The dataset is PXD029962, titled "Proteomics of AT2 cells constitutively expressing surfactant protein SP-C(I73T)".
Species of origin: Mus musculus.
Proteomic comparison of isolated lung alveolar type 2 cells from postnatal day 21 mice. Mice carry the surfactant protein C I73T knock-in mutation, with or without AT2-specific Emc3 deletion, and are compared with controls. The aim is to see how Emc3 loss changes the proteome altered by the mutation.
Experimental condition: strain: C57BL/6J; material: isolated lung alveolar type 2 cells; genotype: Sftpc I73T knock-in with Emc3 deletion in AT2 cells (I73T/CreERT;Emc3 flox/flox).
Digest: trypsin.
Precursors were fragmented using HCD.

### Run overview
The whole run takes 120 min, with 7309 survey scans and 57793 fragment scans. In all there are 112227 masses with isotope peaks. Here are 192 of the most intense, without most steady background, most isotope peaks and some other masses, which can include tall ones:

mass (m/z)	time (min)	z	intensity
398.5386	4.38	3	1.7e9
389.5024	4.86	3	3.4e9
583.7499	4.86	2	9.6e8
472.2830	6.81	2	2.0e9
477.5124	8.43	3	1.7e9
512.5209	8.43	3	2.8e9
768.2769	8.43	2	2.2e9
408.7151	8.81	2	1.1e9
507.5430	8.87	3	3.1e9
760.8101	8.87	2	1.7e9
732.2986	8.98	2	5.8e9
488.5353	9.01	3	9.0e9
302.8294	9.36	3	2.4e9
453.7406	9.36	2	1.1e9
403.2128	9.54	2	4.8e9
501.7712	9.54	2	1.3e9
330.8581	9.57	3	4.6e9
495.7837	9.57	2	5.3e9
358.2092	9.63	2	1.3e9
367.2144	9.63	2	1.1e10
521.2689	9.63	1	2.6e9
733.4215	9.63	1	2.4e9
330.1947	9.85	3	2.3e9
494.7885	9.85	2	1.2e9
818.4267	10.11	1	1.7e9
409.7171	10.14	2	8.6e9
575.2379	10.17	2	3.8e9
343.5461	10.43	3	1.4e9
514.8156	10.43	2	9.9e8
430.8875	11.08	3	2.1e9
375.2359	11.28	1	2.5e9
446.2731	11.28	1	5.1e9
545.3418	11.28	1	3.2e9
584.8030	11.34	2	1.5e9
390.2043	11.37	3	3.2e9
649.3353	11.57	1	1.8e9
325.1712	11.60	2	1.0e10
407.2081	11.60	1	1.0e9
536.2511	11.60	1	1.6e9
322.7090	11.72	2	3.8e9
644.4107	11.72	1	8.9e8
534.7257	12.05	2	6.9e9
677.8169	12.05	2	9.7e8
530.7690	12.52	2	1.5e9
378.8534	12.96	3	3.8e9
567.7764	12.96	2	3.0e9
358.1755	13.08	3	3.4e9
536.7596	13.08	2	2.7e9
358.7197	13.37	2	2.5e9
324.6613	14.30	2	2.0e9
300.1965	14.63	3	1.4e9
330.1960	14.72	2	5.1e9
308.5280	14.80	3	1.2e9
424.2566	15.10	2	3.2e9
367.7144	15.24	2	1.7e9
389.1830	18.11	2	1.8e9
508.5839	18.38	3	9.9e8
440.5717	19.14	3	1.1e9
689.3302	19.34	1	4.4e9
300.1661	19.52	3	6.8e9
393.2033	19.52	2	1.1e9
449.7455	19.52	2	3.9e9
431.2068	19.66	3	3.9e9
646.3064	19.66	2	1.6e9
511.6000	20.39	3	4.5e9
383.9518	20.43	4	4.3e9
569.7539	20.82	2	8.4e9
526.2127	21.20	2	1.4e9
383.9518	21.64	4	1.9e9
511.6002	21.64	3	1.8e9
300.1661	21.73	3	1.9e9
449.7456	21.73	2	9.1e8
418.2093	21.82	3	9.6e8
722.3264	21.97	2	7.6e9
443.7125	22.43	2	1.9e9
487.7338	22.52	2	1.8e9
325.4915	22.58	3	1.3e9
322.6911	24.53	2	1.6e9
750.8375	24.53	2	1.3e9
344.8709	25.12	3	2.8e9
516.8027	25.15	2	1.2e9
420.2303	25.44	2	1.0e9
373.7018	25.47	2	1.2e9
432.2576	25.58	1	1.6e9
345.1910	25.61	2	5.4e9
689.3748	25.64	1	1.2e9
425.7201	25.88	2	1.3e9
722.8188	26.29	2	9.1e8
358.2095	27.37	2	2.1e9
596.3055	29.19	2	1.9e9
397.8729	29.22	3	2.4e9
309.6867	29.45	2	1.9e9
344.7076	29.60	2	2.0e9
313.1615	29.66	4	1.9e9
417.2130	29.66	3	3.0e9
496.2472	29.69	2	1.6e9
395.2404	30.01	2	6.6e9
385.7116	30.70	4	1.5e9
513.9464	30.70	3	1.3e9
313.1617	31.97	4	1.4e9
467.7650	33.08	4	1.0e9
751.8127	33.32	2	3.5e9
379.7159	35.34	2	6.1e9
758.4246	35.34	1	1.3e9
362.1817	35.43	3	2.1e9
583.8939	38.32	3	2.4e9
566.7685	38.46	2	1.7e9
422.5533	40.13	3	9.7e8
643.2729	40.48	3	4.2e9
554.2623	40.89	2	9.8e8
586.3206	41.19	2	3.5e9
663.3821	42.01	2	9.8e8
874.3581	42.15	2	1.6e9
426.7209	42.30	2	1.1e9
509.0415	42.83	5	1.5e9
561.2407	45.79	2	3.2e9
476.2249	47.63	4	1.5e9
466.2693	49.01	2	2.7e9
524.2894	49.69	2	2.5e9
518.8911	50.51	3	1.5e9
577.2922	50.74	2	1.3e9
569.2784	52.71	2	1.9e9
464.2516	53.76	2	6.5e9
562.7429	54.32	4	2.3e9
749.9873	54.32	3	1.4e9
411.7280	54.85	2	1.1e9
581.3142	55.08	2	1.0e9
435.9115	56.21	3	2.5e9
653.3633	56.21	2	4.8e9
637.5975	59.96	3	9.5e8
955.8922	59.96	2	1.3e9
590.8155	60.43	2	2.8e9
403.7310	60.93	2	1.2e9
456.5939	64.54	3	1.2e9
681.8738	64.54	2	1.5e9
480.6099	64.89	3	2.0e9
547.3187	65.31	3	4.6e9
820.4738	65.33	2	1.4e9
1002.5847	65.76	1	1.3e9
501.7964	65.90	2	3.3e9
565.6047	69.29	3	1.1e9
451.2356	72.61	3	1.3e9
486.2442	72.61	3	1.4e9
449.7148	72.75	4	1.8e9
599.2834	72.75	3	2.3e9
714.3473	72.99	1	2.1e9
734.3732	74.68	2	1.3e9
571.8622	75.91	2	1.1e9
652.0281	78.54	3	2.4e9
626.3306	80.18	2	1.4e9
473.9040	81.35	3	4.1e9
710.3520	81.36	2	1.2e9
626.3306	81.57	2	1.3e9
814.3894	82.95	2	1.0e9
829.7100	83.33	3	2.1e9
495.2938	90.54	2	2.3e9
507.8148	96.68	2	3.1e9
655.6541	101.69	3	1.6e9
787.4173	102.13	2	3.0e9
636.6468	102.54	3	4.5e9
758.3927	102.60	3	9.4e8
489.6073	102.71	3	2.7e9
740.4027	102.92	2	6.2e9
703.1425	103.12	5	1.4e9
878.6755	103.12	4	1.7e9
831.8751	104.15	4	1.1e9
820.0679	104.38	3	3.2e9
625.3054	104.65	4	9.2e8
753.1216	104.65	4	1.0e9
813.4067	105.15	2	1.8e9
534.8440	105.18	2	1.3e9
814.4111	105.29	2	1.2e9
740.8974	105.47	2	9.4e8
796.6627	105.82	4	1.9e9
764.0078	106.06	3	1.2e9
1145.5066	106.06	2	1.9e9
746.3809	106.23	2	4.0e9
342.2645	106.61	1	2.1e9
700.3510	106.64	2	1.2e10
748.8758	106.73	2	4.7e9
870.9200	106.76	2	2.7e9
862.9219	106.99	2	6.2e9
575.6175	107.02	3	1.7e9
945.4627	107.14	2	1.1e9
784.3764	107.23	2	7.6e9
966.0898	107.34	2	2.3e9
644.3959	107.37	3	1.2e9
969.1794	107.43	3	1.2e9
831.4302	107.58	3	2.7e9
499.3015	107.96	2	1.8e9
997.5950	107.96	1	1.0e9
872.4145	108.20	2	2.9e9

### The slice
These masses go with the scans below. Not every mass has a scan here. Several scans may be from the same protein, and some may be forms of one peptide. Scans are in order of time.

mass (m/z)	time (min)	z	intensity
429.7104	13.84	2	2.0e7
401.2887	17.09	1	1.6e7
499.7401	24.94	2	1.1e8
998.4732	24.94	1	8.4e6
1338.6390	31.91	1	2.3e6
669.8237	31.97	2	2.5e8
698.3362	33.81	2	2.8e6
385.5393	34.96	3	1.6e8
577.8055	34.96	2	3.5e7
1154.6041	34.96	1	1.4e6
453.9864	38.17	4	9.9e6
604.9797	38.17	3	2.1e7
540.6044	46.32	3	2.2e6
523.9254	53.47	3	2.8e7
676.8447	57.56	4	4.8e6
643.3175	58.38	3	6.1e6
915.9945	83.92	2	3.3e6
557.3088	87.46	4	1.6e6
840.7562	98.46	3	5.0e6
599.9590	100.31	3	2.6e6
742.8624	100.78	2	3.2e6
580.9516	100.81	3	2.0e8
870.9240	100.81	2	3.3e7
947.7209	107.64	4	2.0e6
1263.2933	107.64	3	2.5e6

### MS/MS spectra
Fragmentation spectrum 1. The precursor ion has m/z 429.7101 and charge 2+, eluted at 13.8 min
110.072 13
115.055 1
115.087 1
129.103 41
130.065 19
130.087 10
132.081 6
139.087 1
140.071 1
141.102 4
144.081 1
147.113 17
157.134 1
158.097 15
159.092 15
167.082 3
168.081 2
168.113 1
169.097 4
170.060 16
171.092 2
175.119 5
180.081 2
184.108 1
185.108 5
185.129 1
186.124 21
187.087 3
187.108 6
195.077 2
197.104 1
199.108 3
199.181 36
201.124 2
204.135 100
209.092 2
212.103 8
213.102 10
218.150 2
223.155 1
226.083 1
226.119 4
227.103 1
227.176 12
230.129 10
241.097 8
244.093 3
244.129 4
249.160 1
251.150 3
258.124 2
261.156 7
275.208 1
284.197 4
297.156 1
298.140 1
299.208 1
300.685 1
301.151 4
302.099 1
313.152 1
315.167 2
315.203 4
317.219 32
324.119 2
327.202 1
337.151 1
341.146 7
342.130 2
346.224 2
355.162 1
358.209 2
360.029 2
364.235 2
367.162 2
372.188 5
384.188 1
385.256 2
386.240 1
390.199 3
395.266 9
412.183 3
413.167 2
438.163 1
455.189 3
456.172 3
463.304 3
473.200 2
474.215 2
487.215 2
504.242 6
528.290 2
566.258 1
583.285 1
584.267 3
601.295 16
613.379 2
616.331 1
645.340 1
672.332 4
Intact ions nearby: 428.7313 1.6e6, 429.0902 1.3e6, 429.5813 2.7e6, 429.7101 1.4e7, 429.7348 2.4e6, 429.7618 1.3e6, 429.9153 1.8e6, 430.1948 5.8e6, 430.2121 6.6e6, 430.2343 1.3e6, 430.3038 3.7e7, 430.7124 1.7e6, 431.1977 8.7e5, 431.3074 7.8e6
Ions assigned:
y1-18: 129.103
y1: 147.113
y5: 601.295
imm. W: 159.092
a2: 230.129
y1-17: 130.087
y2: 261.156
y4: 504.242
y3-18: 372.188
y6: 672.332
y5(2+): 301.151
y2-17: 244.129
y5-17: 584.267
y3: 390.199
b2: 258.124
y4-17: 487.215
y5-18: 583.285
Proposed peptide: WAPNENK
Confidence: 99%
Source protein: Actin-related protein 2/3 complex subunit 1B (Arpc1b, Q9WV32)

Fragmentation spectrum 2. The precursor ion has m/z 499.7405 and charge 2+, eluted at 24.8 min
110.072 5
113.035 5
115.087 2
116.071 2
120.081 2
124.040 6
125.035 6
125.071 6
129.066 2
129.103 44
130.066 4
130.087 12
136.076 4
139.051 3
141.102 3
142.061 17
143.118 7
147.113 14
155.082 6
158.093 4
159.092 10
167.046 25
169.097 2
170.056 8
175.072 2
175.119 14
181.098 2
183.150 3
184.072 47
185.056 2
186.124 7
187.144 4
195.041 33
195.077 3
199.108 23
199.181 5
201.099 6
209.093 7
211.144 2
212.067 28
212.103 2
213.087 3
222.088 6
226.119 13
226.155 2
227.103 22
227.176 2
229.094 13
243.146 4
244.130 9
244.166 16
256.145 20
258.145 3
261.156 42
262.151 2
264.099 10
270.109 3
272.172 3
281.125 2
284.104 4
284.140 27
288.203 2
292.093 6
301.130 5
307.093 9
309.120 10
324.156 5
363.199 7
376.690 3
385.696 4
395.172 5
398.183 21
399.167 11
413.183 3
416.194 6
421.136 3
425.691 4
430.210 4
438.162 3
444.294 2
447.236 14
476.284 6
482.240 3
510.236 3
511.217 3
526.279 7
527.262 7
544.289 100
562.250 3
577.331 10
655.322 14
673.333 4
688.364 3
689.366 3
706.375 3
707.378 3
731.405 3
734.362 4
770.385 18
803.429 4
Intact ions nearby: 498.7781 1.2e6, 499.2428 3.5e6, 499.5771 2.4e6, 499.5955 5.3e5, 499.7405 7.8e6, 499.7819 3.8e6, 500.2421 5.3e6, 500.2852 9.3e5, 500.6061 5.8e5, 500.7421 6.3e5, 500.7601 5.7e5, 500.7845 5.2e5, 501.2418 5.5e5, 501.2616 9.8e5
Ions assigned:
y4: 544.289
y1-18: 129.103
y2: 261.156
b2-17: 212.067
internal-PWN: 398.183
y6: 770.385
y5-18: 655.322
y1: 147.113
y3: 447.236
b2: 229.094
y1-17: 130.087
b3-17: 309.120
imm. W: 159.092
y2-17: 244.130
y4-17: 527.262
y4-18: 526.279
a2: 201.099
internal-PEP: 324.156
internal-EPW-18: 395.172
y2-18: 243.146
y6(2+): 385.696
y5: 673.333
y3-17: 430.210
b4-17: 438.162
internal-PEPW: 510.236
y6-18(2+): 376.690
internal-EPW: 413.183
Proposed peptide: NNPEPWNK
Confidence: 99%
Source protein: Cytochrome c oxidase subunit NDUFA4 (Ndufa4, Q62425)
Further peaks fit a co-eluting peptide: GKSSSDMPETITSR, charge 3, m/z 499.24; its peaks: y1 175.119, b2 186.124, y2 262.151, y3 363.199, y4 476.284, b6 562.250, y5 577.331, y6 706.375, y7 803.429

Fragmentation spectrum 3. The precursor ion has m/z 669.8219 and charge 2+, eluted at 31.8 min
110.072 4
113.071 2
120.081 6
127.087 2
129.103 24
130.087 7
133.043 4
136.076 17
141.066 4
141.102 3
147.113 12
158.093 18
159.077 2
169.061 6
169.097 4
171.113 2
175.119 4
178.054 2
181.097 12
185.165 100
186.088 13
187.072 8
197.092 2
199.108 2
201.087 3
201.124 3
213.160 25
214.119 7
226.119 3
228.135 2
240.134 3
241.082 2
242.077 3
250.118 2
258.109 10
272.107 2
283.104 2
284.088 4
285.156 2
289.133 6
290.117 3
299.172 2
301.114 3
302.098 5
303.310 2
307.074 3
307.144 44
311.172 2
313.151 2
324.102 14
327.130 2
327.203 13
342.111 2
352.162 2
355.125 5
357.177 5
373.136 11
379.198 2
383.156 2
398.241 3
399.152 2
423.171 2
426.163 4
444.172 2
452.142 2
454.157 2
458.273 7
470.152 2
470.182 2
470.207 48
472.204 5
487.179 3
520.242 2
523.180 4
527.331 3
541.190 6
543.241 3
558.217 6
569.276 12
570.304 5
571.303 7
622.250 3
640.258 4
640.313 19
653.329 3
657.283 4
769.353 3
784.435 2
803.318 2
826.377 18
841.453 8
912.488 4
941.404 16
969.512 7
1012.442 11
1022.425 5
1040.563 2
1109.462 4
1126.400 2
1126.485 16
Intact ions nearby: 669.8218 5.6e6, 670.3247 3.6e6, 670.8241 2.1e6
Ions assigned:
a2: 185.165
y3: 470.207
y2: 307.144
b2: 213.160
y1-18: 129.103
y5: 640.313
y7: 826.377
internal-NA-28: 158.093
imm. Y: 136.076
y10: 1126.485
y8: 941.404
internal-YC(cam): 324.102
internal-NA: 186.088
b3: 327.203
y4: 569.276
y1: 147.113
internal-ADGE: 373.136
y9: 1012.442
internal-GEA: 258.109
internal-AD: 187.072
y1-17: 130.087
internal-VN: 214.119
y2-18: 289.133
internal-GEAV: 357.177
internal-DGE: 302.098
internal-DGE-18: 284.088
y10-17: 1109.462
imm. C(cam): 133.043
internal-NAD: 301.114
y6: 769.353
internal-EA: 201.087
y2-17: 290.117
b4: 398.241
internal-VYC(cam): 423.171
internal-VNA: 285.156
internal-AV: 171.113
internal-AD-28: 159.077
Proposed peptide: LVNADGEAVYC(cam)K
Confidence: 99%
Source protein: Catalase (Cat, P24270)

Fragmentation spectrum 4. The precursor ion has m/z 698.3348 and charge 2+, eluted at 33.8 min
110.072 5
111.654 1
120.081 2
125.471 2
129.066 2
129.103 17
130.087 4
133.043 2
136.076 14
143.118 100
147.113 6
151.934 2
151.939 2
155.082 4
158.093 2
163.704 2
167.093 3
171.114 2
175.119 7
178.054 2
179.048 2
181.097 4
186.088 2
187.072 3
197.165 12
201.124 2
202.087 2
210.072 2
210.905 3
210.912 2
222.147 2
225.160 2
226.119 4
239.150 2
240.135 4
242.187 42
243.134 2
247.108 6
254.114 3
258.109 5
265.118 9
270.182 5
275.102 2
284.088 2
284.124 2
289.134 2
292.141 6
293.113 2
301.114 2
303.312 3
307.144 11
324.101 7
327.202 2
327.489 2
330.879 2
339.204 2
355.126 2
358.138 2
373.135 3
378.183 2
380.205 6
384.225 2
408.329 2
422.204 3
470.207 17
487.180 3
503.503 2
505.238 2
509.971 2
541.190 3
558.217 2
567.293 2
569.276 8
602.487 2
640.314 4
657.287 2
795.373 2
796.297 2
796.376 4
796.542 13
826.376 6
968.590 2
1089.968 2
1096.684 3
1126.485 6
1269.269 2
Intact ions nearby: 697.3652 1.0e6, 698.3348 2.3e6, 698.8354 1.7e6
Compared with scan 3, the neutral mass is about 57.03 Da heavier. Shared peaks include that scan's y1, y2, y3, y4, y5, y7 and y10. Moved by the same mass: that scan's b2 to 270.182, b3 to 384.225.
Ions assigned:
a1: 143.118
a2: 242.187
y3: 470.207
y1-18: 129.103
imm. Y: 136.076
y2: 307.144
y4: 569.276
internal-YC(cam): 324.101
y7: 826.376
y10: 1126.485
y1: 147.113
internal-GEA: 258.109
b2: 270.182
y1-17: 130.087
y5: 640.314
internal-ADGE: 373.135
internal-AD: 187.072
b1: 171.114
imm. C(cam): 133.043
internal-NAD: 301.114
internal-NADG: 358.138
internal-NA: 186.088
y2-18: 289.134
internal-NA-28: 158.093
b3: 384.225
Proposed peptide: (cam)-LVNADGEAVYC(cam)K
Confidence: 90%
Source protein: Catalase (Cat, P24270)

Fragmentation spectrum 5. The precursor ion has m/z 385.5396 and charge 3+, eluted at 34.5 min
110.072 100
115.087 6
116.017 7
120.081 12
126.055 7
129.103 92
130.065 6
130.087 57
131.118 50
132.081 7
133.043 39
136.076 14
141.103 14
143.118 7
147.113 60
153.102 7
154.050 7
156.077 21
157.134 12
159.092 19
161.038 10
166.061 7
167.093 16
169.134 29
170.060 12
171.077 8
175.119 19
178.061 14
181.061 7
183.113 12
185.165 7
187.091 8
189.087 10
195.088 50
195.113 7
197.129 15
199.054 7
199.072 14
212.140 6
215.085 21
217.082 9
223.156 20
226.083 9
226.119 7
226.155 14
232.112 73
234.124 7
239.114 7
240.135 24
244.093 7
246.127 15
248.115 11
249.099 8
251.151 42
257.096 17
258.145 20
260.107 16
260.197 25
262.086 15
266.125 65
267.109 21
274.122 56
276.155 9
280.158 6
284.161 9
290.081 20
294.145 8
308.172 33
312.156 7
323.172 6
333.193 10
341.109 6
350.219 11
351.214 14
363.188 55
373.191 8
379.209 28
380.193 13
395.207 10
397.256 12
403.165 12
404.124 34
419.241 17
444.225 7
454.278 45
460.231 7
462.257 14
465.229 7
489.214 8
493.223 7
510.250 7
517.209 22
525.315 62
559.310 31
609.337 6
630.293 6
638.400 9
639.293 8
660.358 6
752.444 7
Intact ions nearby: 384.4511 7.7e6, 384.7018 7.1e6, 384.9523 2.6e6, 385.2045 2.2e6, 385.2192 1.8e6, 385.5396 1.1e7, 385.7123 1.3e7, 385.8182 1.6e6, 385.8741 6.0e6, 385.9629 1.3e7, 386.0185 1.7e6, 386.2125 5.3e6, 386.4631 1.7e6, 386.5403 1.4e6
Ions assigned:
imm. H: 110.072
y1-18: 129.103
internal-AGH: 266.125
y5: 525.315
y1: 147.113
y1-17: 130.087
b2: 274.122
y4: 454.278
imm. C(cam): 133.043
internal-C(cam)EN: 404.124
internal-GHL: 308.172
internal-IAGH: 379.209
y2: 260.197
b4: 517.209
a2: 246.127
b3: 403.165
y3: 397.256
y6: 638.400
a4: 489.214
y7: 752.444
b5: 630.293
Proposed peptide: LC(cam)ENIAGHLK
Confidence: 99%
Source protein: Catalase (Cat, P24270)
Further peaks fit a co-eluting peptide: LC(cam)VLHEKTPVSEK, charge 4, m/z 385.71; its peaks: y2 276.155, y3 363.188, b3 373.191, y4 462.257, y5 559.310, y6 660.358

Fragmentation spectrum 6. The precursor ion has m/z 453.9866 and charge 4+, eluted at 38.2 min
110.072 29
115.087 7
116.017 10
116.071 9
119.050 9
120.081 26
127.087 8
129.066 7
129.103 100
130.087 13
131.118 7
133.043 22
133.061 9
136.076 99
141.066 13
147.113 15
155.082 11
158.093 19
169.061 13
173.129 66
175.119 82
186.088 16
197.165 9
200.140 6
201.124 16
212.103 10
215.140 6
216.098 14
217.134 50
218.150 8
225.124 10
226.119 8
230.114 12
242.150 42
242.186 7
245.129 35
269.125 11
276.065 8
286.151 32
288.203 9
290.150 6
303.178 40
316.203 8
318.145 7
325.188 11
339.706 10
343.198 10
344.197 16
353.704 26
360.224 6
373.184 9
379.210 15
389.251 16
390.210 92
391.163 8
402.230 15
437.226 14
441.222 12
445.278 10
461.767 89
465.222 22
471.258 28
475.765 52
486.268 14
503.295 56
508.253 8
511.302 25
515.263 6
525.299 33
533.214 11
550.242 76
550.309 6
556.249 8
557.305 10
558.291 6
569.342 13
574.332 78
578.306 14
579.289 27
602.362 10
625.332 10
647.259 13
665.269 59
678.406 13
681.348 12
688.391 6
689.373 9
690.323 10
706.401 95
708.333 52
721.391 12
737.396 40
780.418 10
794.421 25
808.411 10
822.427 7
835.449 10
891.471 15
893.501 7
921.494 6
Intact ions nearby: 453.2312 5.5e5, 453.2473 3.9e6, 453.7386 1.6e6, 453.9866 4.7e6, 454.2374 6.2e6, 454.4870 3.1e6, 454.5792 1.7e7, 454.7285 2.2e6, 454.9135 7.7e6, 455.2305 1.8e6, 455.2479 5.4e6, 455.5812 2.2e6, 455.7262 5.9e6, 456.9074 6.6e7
Ions assigned:
b7: 706.401
y3: 390.210
y1: 175.119
y4: 550.242
y5: 665.269
b9(2+): 475.765
internal-LGA: 242.150
y2: 303.178
b10(2+): 525.299
y2-17: 286.151
imm. H: 110.072
imm. F: 120.081
b7(2+): 353.704
imm. C(cam): 133.043
y1-17: 158.093
internal-PFV: 344.197
b8(2+): 402.230
a7: 678.406
y5-18: 647.259
b6: 569.342
y4-17: 533.214
b7-17: 689.373
y3-17: 373.184
b2: 242.186
internal-PFVVD: 558.291
b7-18: 688.391
Proposed peptide: KLGAQAHPFVVDC(cam)SQR
Confidence: 99%
Source protein: Estradiol 17-beta-dehydrogenase 11 (Hsd17b11, Q9EQ06)

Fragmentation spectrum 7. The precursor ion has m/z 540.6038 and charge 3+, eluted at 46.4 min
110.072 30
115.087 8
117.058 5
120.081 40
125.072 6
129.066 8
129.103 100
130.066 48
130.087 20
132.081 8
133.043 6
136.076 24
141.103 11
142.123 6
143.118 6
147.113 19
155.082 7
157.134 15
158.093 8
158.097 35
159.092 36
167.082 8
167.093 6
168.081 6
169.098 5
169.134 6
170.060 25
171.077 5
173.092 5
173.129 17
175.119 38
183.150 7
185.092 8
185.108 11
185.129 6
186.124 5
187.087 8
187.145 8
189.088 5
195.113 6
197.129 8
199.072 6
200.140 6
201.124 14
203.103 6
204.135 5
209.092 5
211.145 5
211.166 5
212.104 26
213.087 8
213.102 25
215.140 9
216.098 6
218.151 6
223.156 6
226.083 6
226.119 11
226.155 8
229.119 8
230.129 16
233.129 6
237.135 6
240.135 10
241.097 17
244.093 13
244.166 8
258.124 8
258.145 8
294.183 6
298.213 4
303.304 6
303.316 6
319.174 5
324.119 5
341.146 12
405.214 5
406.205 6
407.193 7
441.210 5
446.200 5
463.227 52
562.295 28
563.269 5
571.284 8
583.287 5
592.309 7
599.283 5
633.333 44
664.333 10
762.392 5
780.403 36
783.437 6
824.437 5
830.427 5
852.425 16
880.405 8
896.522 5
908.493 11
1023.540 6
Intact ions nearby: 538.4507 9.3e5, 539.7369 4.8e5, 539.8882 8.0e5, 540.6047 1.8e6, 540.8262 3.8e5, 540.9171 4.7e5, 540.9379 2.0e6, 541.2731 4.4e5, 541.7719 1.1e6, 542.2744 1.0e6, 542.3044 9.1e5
Ions assigned:
y5: 463.227
y7: 633.333
imm. F: 120.081
y1: 175.119
imm. W: 159.092
y8: 780.403
y6: 562.295
a2: 230.129
internal-PNE: 341.146
y9: 908.493
b2: 258.124
y1-17: 158.093
y4: 406.205
y5-17: 446.200
y3: 319.174
internal-PNENK: 583.287
y8-18: 762.392
Proposed peptide: WAPNENKFAVGSGSR
Confidence: 99%
Source protein: Actin-related protein 2/3 complex subunit 1B (Arpc1b, Q9WV32)

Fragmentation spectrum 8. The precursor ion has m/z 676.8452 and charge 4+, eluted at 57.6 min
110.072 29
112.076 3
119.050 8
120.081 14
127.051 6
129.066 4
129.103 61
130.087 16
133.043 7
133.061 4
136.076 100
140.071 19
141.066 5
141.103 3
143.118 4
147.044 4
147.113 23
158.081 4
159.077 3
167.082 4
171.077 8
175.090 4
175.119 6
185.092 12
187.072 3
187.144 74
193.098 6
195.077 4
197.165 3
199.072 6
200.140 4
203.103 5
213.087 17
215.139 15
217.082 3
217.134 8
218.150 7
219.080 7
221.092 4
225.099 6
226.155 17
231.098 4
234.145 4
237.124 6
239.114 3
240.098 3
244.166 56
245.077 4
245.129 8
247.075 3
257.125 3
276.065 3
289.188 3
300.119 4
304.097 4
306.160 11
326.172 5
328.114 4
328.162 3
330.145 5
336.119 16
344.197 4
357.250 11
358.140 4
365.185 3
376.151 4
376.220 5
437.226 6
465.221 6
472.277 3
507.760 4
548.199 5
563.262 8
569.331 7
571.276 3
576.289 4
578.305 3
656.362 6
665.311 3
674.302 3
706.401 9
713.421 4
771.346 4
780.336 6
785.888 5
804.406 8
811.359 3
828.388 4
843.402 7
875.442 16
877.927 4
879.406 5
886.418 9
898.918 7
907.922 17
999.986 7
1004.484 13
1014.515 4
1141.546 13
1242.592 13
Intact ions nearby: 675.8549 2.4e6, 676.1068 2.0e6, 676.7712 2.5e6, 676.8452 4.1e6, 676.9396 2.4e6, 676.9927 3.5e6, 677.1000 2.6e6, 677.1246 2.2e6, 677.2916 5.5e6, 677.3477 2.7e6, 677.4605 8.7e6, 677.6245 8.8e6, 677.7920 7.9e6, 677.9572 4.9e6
Ions assigned:
imm. Y: 136.076
y1-18: 129.103
imm. H: 110.072
y1: 147.113
y1-17: 130.087
imm. F: 120.081
b7: 706.401
imm. C(cam): 133.043
y2: 218.150
y17(2+): 999.986
y4: 376.220
y2-18: 200.140
y15(2+): 877.927
internal-PFV: 344.197
y14(2+): 828.388
b3-18(2+): 141.103
internal-GAQA: 328.162
internal-GAQ: 257.125
y3: 289.188
Proposed peptide: KLGAQAHPFVVDC(cam)SQREEIYSAAK
Confidence: 90%
Source protein: Estradiol 17-beta-dehydrogenase 11 (Hsd17b11, Q9EQ06)
Further peaks fit a co-eluting peptide: TLEDEAKTHEAQIQEMR, charge 3, m/z 676.99; its peaks: y1 175.119, b2 215.139, y2 306.160, y4 563.262, y6 804.406, y7 875.442, y8 1004.484, y9 1141.546, y10 1242.592

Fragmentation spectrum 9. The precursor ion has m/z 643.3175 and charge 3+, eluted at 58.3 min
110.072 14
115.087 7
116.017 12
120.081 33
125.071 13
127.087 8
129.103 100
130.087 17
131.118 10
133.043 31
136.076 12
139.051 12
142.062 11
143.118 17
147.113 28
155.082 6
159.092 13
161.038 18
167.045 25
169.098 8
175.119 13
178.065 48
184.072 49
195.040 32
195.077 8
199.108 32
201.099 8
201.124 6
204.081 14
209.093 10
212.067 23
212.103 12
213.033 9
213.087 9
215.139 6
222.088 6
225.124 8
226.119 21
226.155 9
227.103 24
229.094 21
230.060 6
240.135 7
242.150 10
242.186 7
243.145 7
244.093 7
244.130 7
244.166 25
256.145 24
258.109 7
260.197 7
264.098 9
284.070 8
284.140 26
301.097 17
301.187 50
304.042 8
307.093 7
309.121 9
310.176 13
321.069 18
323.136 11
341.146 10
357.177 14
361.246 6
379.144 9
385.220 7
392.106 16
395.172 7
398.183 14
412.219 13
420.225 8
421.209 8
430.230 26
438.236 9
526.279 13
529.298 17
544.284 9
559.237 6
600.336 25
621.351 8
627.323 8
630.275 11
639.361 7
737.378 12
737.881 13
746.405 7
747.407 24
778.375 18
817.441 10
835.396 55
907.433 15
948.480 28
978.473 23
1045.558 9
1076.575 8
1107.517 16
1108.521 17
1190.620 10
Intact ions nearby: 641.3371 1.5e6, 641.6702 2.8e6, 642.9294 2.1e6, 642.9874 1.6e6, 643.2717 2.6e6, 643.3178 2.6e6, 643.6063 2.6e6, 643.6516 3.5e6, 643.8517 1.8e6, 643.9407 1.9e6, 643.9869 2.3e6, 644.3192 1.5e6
Compared with scan 2, the neutral mass is about 929.46 Da heavier. Shared peaks include scan 2's b2 and y1. Moved by the same mass: that scan's y2 to 1190.620 (y10 here).
Ions assigned:
y1-18: 129.103
y7: 835.396
y1: 147.113
y8: 948.480
y4(2+): 284.140
b2-17: 212.067
b2: 229.094
y6: 778.375
y1-17: 130.087
internal-PWN: 398.183
y12(2+) isotope: 737.881
internal-PWNK: 526.279
y2: 310.176
imm. W: 159.092
imm. Y: 136.076
y12(2+): 737.378
internal-NPE-18: 323.136
y10: 1190.620
internal-NPE: 341.146
b3-17: 309.121
y3: 438.236
y9: 1076.575
a2: 201.099
y3-17: 421.209
y3-18: 420.225
internal-PWNKL: 639.361
Proposed peptide: NNPEPWNKLGPNEQYK
Confidence: 99%
Source protein: Cytochrome c oxidase subunit NDUFA4 (Ndufa4, Q62425)
Further peaks fit a co-eluting peptide: C(cam)C(cam)AADDKEAC(cam)FAVEGPK, charge 3, m/z 643.27; its peaks: y2 244.166, y3 301.187, b2 321.069, b3 392.106, y4 430.230, y5 529.298, y6 600.336, y7 747.407, y8 907.433, y9 978.473, y10 1107.517

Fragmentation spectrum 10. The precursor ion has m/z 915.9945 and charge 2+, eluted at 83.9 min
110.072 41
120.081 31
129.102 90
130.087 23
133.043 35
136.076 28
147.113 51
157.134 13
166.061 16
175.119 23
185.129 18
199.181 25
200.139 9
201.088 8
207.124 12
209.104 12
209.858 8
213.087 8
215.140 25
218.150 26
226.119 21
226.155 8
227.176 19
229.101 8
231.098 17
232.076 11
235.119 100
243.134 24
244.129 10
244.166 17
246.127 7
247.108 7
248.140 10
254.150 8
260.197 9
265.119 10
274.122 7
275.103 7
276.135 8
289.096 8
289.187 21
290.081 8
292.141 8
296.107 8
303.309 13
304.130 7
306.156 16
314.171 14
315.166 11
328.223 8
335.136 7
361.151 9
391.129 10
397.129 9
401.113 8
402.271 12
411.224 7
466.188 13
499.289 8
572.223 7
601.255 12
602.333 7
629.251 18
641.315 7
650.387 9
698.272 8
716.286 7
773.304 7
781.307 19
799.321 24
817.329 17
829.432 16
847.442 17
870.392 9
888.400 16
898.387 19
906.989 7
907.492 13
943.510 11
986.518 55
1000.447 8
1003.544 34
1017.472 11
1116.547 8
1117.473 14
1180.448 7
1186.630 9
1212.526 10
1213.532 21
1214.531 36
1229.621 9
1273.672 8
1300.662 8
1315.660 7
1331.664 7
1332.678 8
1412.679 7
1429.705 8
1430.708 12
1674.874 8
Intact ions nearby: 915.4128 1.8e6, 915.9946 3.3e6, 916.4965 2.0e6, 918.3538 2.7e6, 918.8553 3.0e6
Ions assigned:
y1-18: 129.102
y1: 147.113
imm. F: 120.081
y2: 218.150
y1-17: 130.087
y3: 289.187
p-18(2+) isotope: 907.492
y4: 402.271
b12 isotope: 1430.708
b8: 1017.472
a2: 248.140
y2-18: 200.139
b10: 1229.621
b9: 1116.547
b12: 1429.705
b2: 276.135
b11: 1300.662
b8-17: 1000.447
b12-17: 1412.679
p-18(2+): 906.989
Proposed peptide: QFQAERQEVLAELAAK
Confidence: 99%
Source protein: Alanine aminotransferase 1 (Gpt, Q8QZR5)
Further peaks fit a co-eluting peptide: LLTEC(cam)PPMMDTEYTK, charge 2, m/z 914.91; its peaks: b2 227.176, b3 328.223, y3 411.224, y5 641.315, y10 1212.526

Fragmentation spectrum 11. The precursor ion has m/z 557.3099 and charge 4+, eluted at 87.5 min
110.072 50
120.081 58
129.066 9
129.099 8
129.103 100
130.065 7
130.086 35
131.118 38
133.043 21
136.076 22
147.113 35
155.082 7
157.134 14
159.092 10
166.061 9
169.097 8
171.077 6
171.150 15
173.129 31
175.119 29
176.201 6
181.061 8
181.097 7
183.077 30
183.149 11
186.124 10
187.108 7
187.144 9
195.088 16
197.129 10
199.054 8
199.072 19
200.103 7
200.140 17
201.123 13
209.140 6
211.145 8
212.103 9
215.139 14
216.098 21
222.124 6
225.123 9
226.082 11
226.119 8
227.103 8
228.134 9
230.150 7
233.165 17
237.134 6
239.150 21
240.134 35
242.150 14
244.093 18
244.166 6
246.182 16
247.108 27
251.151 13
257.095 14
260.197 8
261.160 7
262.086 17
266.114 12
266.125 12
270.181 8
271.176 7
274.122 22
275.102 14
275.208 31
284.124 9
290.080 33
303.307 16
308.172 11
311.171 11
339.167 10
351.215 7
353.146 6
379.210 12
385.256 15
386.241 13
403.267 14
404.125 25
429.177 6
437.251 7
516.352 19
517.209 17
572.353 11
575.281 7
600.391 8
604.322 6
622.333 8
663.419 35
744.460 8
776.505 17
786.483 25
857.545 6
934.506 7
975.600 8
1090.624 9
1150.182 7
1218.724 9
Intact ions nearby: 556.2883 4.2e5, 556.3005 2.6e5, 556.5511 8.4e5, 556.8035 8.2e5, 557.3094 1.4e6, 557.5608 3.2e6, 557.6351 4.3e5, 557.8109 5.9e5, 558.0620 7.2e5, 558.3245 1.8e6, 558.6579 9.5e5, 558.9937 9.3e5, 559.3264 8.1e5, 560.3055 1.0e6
Against scan 5, this peptide measures about 1071.61 Da heavier. The peaks in common include scan 5's b2, b4 and y1.
Ions assigned:
y1-18: 129.103
imm. F: 120.081
imm. H: 110.072
y1: 147.113
y5: 663.419
y1-17: 130.086
y2: 275.208
internal-C(cam)EN: 404.125
b2: 274.122
imm. C(cam): 133.043
y4: 516.352
y6: 776.505
b4: 517.209
y3-18: 385.256
internal-IAG: 242.150
y3: 403.267
y3-17: 386.241
internal-AGH: 266.125
internal-IAGH: 379.210
internal-GHL: 308.172
y9: 1090.624
y10: 1218.724
y8: 975.600
Proposed peptide: LC(cam)ENIAGHLKDAQLFIQKK
Confidence: 99%
Source protein: Catalase (Cat, P24270)

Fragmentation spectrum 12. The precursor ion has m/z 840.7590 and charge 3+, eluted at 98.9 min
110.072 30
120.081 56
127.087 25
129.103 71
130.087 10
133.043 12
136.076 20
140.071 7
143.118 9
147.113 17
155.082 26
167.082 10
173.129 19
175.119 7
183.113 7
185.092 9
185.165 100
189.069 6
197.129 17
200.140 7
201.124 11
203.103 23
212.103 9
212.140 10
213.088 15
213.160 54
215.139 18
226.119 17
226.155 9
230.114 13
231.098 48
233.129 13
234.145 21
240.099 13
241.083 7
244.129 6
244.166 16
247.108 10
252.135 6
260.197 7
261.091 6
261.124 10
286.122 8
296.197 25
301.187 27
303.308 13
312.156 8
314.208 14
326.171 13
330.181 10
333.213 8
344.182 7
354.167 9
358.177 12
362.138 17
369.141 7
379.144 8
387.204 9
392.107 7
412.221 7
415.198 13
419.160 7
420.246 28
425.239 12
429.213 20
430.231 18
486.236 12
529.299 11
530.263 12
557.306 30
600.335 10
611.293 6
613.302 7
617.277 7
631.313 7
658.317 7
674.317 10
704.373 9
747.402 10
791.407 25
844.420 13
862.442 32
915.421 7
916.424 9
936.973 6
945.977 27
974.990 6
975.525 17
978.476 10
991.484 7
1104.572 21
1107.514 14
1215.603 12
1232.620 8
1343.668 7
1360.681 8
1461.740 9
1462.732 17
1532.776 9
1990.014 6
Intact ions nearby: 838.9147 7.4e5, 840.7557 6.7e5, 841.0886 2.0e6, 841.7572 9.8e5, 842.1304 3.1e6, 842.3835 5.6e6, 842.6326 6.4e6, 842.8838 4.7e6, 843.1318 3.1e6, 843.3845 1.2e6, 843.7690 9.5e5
Ions assigned:
a2: 185.165
y1-18: 129.103
imm. F: 120.081
b2: 213.160
internal-TE: 231.098
y8: 862.442
y5: 557.306
imm. H: 110.072
y4: 420.246
internal-GP: 155.082
b3-18: 296.197
y7: 791.407
internal-GP-28: 127.087
internal-TE-28: 203.103
y10: 1104.572
y2: 234.145
internal-PPYA: 429.213
imm. Y: 136.076
internal-LT: 215.139
y1: 147.113
internal-TEM: 362.138
internal-LT-18: 197.129
y9: 975.525
internal-TE-18: 213.088
b3: 314.208
internal-PY-28: 233.129
internal-GPPY: 415.198
internal-TQ: 230.114
b4-18: 425.239
internal-PPY: 358.177
y11-17: 1215.603
internal-PPYAT: 530.263
internal-PY: 261.124
y1-17: 130.087
y7-18(2+): 387.204
y6: 704.373
y14: 1532.776
internal-TQ-18: 212.103
y13: 1461.740
y3: 333.213
internal-MGP: 286.122
y11: 1232.620
y12: 1360.681
y12-17: 1343.668
y6-17(2+): 344.182
b6-18: 613.302
internal-TEMG: 419.160
b6: 631.313
internal-PPYATQ: 658.317
internal-EM: 261.091
y17-17(2+): 936.973
internal-MG: 189.069
internal-GPP: 252.135
Proposed peptide: VLTEMGPPYATQQELASFHSVSK
Confidence: 99%
Source protein: Alanine aminotransferase 1 (Gpt, Q8QZR5)

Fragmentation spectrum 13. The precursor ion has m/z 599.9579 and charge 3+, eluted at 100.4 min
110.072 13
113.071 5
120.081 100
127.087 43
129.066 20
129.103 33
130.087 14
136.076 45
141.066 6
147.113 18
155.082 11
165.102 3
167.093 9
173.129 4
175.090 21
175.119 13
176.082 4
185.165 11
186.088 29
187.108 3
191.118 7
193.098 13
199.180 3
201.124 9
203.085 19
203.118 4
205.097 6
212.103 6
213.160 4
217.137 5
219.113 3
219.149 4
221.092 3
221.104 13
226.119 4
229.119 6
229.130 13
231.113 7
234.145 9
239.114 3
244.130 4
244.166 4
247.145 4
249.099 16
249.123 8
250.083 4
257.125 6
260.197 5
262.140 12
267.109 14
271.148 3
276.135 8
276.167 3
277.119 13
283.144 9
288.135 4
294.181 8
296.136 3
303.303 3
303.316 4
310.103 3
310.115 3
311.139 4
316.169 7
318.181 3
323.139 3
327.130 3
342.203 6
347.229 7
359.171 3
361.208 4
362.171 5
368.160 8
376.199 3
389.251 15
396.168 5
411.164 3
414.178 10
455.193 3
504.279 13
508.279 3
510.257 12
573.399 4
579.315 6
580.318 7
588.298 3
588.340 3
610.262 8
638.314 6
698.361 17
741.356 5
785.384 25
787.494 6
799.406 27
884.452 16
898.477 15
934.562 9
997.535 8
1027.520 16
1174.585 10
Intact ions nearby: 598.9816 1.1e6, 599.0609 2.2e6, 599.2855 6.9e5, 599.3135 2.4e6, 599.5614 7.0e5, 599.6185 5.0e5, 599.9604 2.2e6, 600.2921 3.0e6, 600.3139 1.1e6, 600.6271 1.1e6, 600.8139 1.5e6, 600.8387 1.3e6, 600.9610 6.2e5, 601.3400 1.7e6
Ions assigned:
imm. F: 120.081
imm. Y: 136.076
b3: 186.088
y6: 799.406
b2: 129.066
y5: 698.361
y8: 1027.520
y3: 389.251
y7: 898.477
imm. H: 110.072
a4: 229.130
y1: 175.119
y4: 504.279
y9: 1174.585
internal-GAF: 276.135
internal-FGY: 368.160
b4: 257.125
y4-17(2+): 244.130
b4-18: 239.114
y2: 276.167
internal-TH(cam)D: 411.164
Proposed peptide: GAGAFGYFEVTH(cam)DITR
Confidence: 75%
Not ruled out: other 25%
Source protein: Catalase (Cat, P24270), if the peptide is right

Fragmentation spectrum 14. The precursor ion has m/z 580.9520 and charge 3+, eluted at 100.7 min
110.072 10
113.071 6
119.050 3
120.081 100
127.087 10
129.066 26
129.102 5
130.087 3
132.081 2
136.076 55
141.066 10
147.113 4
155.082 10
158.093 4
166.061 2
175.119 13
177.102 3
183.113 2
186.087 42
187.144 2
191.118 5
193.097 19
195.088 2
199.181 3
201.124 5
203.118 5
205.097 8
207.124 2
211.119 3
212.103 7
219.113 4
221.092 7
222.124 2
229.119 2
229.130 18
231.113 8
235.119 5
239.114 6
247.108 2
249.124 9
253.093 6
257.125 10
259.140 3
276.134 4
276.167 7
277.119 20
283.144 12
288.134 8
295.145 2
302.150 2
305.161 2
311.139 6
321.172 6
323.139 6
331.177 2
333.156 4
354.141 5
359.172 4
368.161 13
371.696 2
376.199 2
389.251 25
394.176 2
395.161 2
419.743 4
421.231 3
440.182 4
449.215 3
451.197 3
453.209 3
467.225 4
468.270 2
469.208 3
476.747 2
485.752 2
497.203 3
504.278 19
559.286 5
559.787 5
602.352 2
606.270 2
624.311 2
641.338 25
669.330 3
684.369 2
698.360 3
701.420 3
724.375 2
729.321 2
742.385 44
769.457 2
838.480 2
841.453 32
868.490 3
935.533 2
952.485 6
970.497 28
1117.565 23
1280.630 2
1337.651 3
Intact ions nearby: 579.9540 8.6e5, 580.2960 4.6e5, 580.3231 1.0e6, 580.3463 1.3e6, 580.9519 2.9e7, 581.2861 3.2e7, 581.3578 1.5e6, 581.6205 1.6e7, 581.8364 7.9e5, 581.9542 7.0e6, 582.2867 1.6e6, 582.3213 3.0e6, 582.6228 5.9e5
Ions assigned:
imm. F: 120.081
imm. Y: 136.076
y6: 742.385
b3: 186.087
y7: 841.453
y8: 970.497
b2: 129.066
y3: 389.251
y5: 641.338
y9: 1117.565
internal-FE: 277.119
y4: 504.278
internal-GY-28: 193.097
a4: 229.130
y1: 175.119
internal-FGY: 368.161
internal-YF-28: 283.144
b4: 257.125
imm. H: 110.072
internal-FE-28: 249.124
internal-FG: 205.097
y2: 276.167
internal-GY: 221.092
y8-18: 952.485
b4-18: 239.114
internal-YF: 311.139
y5(2+): 321.172
internal-HD: 253.093
internal-AF-28: 191.118
internal-THD: 354.141
y9(2+) isotope: 559.787
internal-VT: 201.124
y9(2+): 559.286
internal-AF: 219.113
internal-GAFG: 333.156
internal-GAF: 276.134
a3: 158.093
internal-EVTH: 467.225
internal-YFE: 440.182
internal-FG-28: 177.102
y11: 1337.651
y2-17: 259.140
internal-GYFE: 497.203
y11(2+): 669.330
internal-VTHD: 453.209
y7(2+): 421.231
y10: 1280.630
y5-17: 624.311
y6(2+): 371.696
internal-VT-18: 183.113
y8(2+): 485.752
b7-18: 606.270
internal-EV: 229.119
y6-18: 724.375
y8-18(2+): 476.747
Proposed peptide: GAGAFGYFEVTHDITR
Confidence: 99%
Source protein: Catalase (Cat, P24270)

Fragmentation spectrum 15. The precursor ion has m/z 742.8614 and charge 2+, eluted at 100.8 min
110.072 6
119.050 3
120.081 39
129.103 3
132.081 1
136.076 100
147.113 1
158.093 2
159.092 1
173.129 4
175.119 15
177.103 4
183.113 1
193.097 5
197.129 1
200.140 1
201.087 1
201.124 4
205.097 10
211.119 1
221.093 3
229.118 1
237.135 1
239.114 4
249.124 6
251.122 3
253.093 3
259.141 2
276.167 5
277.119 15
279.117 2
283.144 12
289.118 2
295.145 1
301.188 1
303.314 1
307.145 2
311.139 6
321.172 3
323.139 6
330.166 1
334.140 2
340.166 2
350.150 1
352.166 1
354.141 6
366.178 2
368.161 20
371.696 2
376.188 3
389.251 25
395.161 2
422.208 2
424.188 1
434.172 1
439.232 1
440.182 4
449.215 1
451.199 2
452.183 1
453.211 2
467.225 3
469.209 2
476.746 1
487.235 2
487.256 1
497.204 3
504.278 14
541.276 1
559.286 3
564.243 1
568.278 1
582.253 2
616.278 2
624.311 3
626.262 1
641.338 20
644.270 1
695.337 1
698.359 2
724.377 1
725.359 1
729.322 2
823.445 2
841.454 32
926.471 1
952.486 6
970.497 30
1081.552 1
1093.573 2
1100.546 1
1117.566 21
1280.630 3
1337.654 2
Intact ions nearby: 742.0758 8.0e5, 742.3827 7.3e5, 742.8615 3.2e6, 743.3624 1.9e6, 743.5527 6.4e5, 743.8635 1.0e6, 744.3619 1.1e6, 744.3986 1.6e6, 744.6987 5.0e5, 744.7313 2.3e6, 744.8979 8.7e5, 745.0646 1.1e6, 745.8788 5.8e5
Compared with scan 14, this peptide measures about 256.13 Da lighter. The two peak together, so the shorter may have broken off the longer in the ion source. Shared peaks include scan 14's y5, y6(2+), y7, y8, y9, y9(2+), y10 and y11.
Ions assigned:
imm. Y: 136.076
imm. F: 120.081
y7: 841.454
y8: 970.497
y3: 389.251
y9: 1117.566
b3: 368.161
y5: 641.338
internal-FE: 277.119
y1: 175.119
y4: 504.278
internal-YF-28: 283.144
b2: 205.097
internal-THD: 354.141
internal-YF: 311.139
internal-FE-28: 249.124
imm. H: 110.072
y8-18: 952.486
internal-GY-28: 193.097
y2: 276.167
internal-VT: 201.124
a2: 177.103
internal-YFE: 440.182
internal-TH: 239.114
internal-VT-28: 173.129
internal-EVTH: 467.225
internal-GYFE: 497.204
internal-HD: 253.093
internal-GY: 221.093
y9(2+): 559.286
internal-FEV: 376.188
y10: 1280.630
y5-17: 624.311
y11: 1337.654
internal-VTHD: 453.211
y2-17: 259.141
y1-17: 158.093
a5: 616.278
a3: 340.166
internal-HDI: 366.178
y6(2+): 371.696
y7-18: 823.445
internal-VT-18: 183.113
y8-18(2+): 476.746
internal-EV: 229.118
y6-18: 724.377
b3-18: 350.150
internal-EVT: 330.166
internal-TH-28: 211.119
b5: 644.270
b5-18: 626.262
y4-17: 487.256
y6-17: 725.359
y9-17: 1100.546
Proposed peptide: FGYFEVTHDITR
Confidence: 99%
Source protein: Catalase (Cat, P24270)

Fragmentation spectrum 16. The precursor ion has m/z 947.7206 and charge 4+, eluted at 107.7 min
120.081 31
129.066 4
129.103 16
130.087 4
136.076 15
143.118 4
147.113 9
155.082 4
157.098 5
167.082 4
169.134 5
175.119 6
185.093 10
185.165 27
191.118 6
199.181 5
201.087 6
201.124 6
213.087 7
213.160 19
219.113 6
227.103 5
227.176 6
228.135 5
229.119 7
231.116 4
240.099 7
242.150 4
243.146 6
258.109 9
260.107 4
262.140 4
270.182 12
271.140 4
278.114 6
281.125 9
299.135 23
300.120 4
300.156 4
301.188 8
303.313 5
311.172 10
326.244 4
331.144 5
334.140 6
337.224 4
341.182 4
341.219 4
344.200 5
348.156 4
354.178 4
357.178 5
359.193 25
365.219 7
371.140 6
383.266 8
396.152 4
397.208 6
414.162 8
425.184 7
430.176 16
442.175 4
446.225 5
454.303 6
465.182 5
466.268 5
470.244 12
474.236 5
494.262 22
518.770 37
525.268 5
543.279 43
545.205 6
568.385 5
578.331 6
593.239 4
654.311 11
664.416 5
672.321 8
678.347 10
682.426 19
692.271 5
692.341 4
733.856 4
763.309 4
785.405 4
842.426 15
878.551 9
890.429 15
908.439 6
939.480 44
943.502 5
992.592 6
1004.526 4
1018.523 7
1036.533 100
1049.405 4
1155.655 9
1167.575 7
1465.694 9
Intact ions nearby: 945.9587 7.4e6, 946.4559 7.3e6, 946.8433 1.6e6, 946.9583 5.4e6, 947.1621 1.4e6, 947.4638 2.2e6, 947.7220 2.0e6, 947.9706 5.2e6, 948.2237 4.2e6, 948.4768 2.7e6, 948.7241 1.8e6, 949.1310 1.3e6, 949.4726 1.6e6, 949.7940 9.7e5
Ions assigned:
y10: 1036.533
y9: 939.480
y5: 543.279
y10(2+): 518.770
imm. F: 120.081
a2: 185.165
y3: 359.193
internal-PSN: 299.135
internal-PPGIE: 494.262
b2: 213.160
b6: 682.426
y1-18: 129.103
internal-PSNM: 430.176
y8: 842.426
imm. Y: 136.076
y9(2+): 470.244
y6-18: 654.311
internal-PS: 185.093
internal-NPV: 311.172
internal-EQ: 258.109
y14: 1465.694
b10: 1155.655
internal-PSN-18: 281.125
y1: 147.113
b8: 878.551
internal-DPSN: 414.162
y6: 672.321
internal-DP: 213.087
internal-PPGI: 365.219
y11: 1167.575
internal-EQ-18: 240.099
internal-EV: 229.119
y10-18: 1018.523
internal-NYF: 425.184
internal-EV-28: 201.124
b10(2+): 578.331
internal-PGIE: 397.208
internal-FA: 219.113
internal-FA-28: 191.118
b9: 992.592
internal-NY: 278.114
internal-AFD: 334.140
internal-NK: 243.146
internal-AE: 201.087
internal-LN: 228.135
internal-MAFD: 465.182
internal-VEQ: 357.178
b5: 568.385
internal-PVNY: 474.236
y4: 446.225
y5-18: 525.268
b6-18: 664.416
internal-PS-28: 157.098
internal-QMA: 331.144
internal-EP: 227.103
internal-PS-18: 167.082
y1-17: 130.087
internal-PG: 155.082
internal-QM: 260.107
b3: 326.244
internal-FAE: 348.156
y3-18: 341.182
y7: 785.405
internal-AEV: 300.156
internal-DPS: 300.120
internal-PVNYFA: 692.341
y2: 262.140
Proposed peptide: LVLNKNPVNYFAEVEQMAFDPSNMPPGIEPSPDK
Confidence: 99%
Source protein: Catalase (Cat, P24270)

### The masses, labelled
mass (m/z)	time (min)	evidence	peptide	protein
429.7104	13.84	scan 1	WAPNENK	Arpc1b
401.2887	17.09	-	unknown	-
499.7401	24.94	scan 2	NNPEPWNK	Ndufa4
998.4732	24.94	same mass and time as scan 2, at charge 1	NNPEPWNK	Ndufa4
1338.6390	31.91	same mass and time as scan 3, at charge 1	LVNADGEAVYC(cam)K	Cat
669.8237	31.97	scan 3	LVNADGEAVYC(cam)K	Cat
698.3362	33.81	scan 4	(cam)-LVNADGEAVYC(cam)K	Cat
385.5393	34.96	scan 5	LC(cam)ENIAGHLK	Cat
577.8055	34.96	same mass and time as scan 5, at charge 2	LC(cam)ENIAGHLK	Cat
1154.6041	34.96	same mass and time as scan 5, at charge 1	LC(cam)ENIAGHLK	Cat
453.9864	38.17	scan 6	KLGAQAHPFVVDC(cam)SQR	Hsd17b11
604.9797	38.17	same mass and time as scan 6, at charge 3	KLGAQAHPFVVDC(cam)SQR	Hsd17b11
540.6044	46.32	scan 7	WAPNENKFAVGSGSR	Arpc1b
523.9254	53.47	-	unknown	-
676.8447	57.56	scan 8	KLGAQAHPFVVDC(cam)SQREEIYSAAK	Hsd17b11
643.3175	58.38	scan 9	NNPEPWNKLGPNEQYK	Ndufa4
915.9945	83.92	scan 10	QFQAERQEVLAELAAK	Gpt
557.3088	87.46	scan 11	LC(cam)ENIAGHLKDAQLFIQKK	Cat
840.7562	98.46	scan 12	VLTEMGPPYATQQELASFHSVSK	Gpt
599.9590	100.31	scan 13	GAGAFGYFEVTH(cam)DITR (uncertain)	Cat, if the peptide is right
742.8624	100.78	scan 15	FGYFEVTHDITR	Cat
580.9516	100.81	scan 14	GAGAFGYFEVTHDITR	Cat
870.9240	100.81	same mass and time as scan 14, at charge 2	GAGAFGYFEVTHDITR	Cat
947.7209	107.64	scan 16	LVLNKNPVNYFAEVEQMAFDPSNMPPGIEPSPDK	Cat
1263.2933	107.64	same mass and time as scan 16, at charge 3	LVLNKNPVNYFAEVEQMAFDPSNMPPGIEPSPDK	Cat

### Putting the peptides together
- Scans 1 and 7: 2 peptides of Actin-related protein 2/3 complex subunit 1B (Arpc1b, Q9WV32). These scans cover residues 104-118 of its 372 residues.
- Scans 2 and 9: 2 peptides of Cytochrome c oxidase subunit NDUFA4 (Ndufa4, Q62425). These scans cover residues 49-64 of its 82 residues.
- Scans 3, 4, 5, 11, 14, 15 and 16: 6 peptides of Catalase (Cat, P24270). These scans cover residues 78-93, 222-233, 316-349 and 459-477 of its 527 residues. Scan 13 may belong here too.
- Scans 6 and 8: 2 peptides of Estradiol 17-beta-dehydrogenase 11 (Hsd17b11, Q9EQ06). These scans cover residues 82-105 of its 298 residues.
- Scans 10 and 12: 2 peptides of Alanine aminotransferase 1 (Gpt, Q8QZR5). These scans cover residues 292-314 and 374-389 of its 496 residues.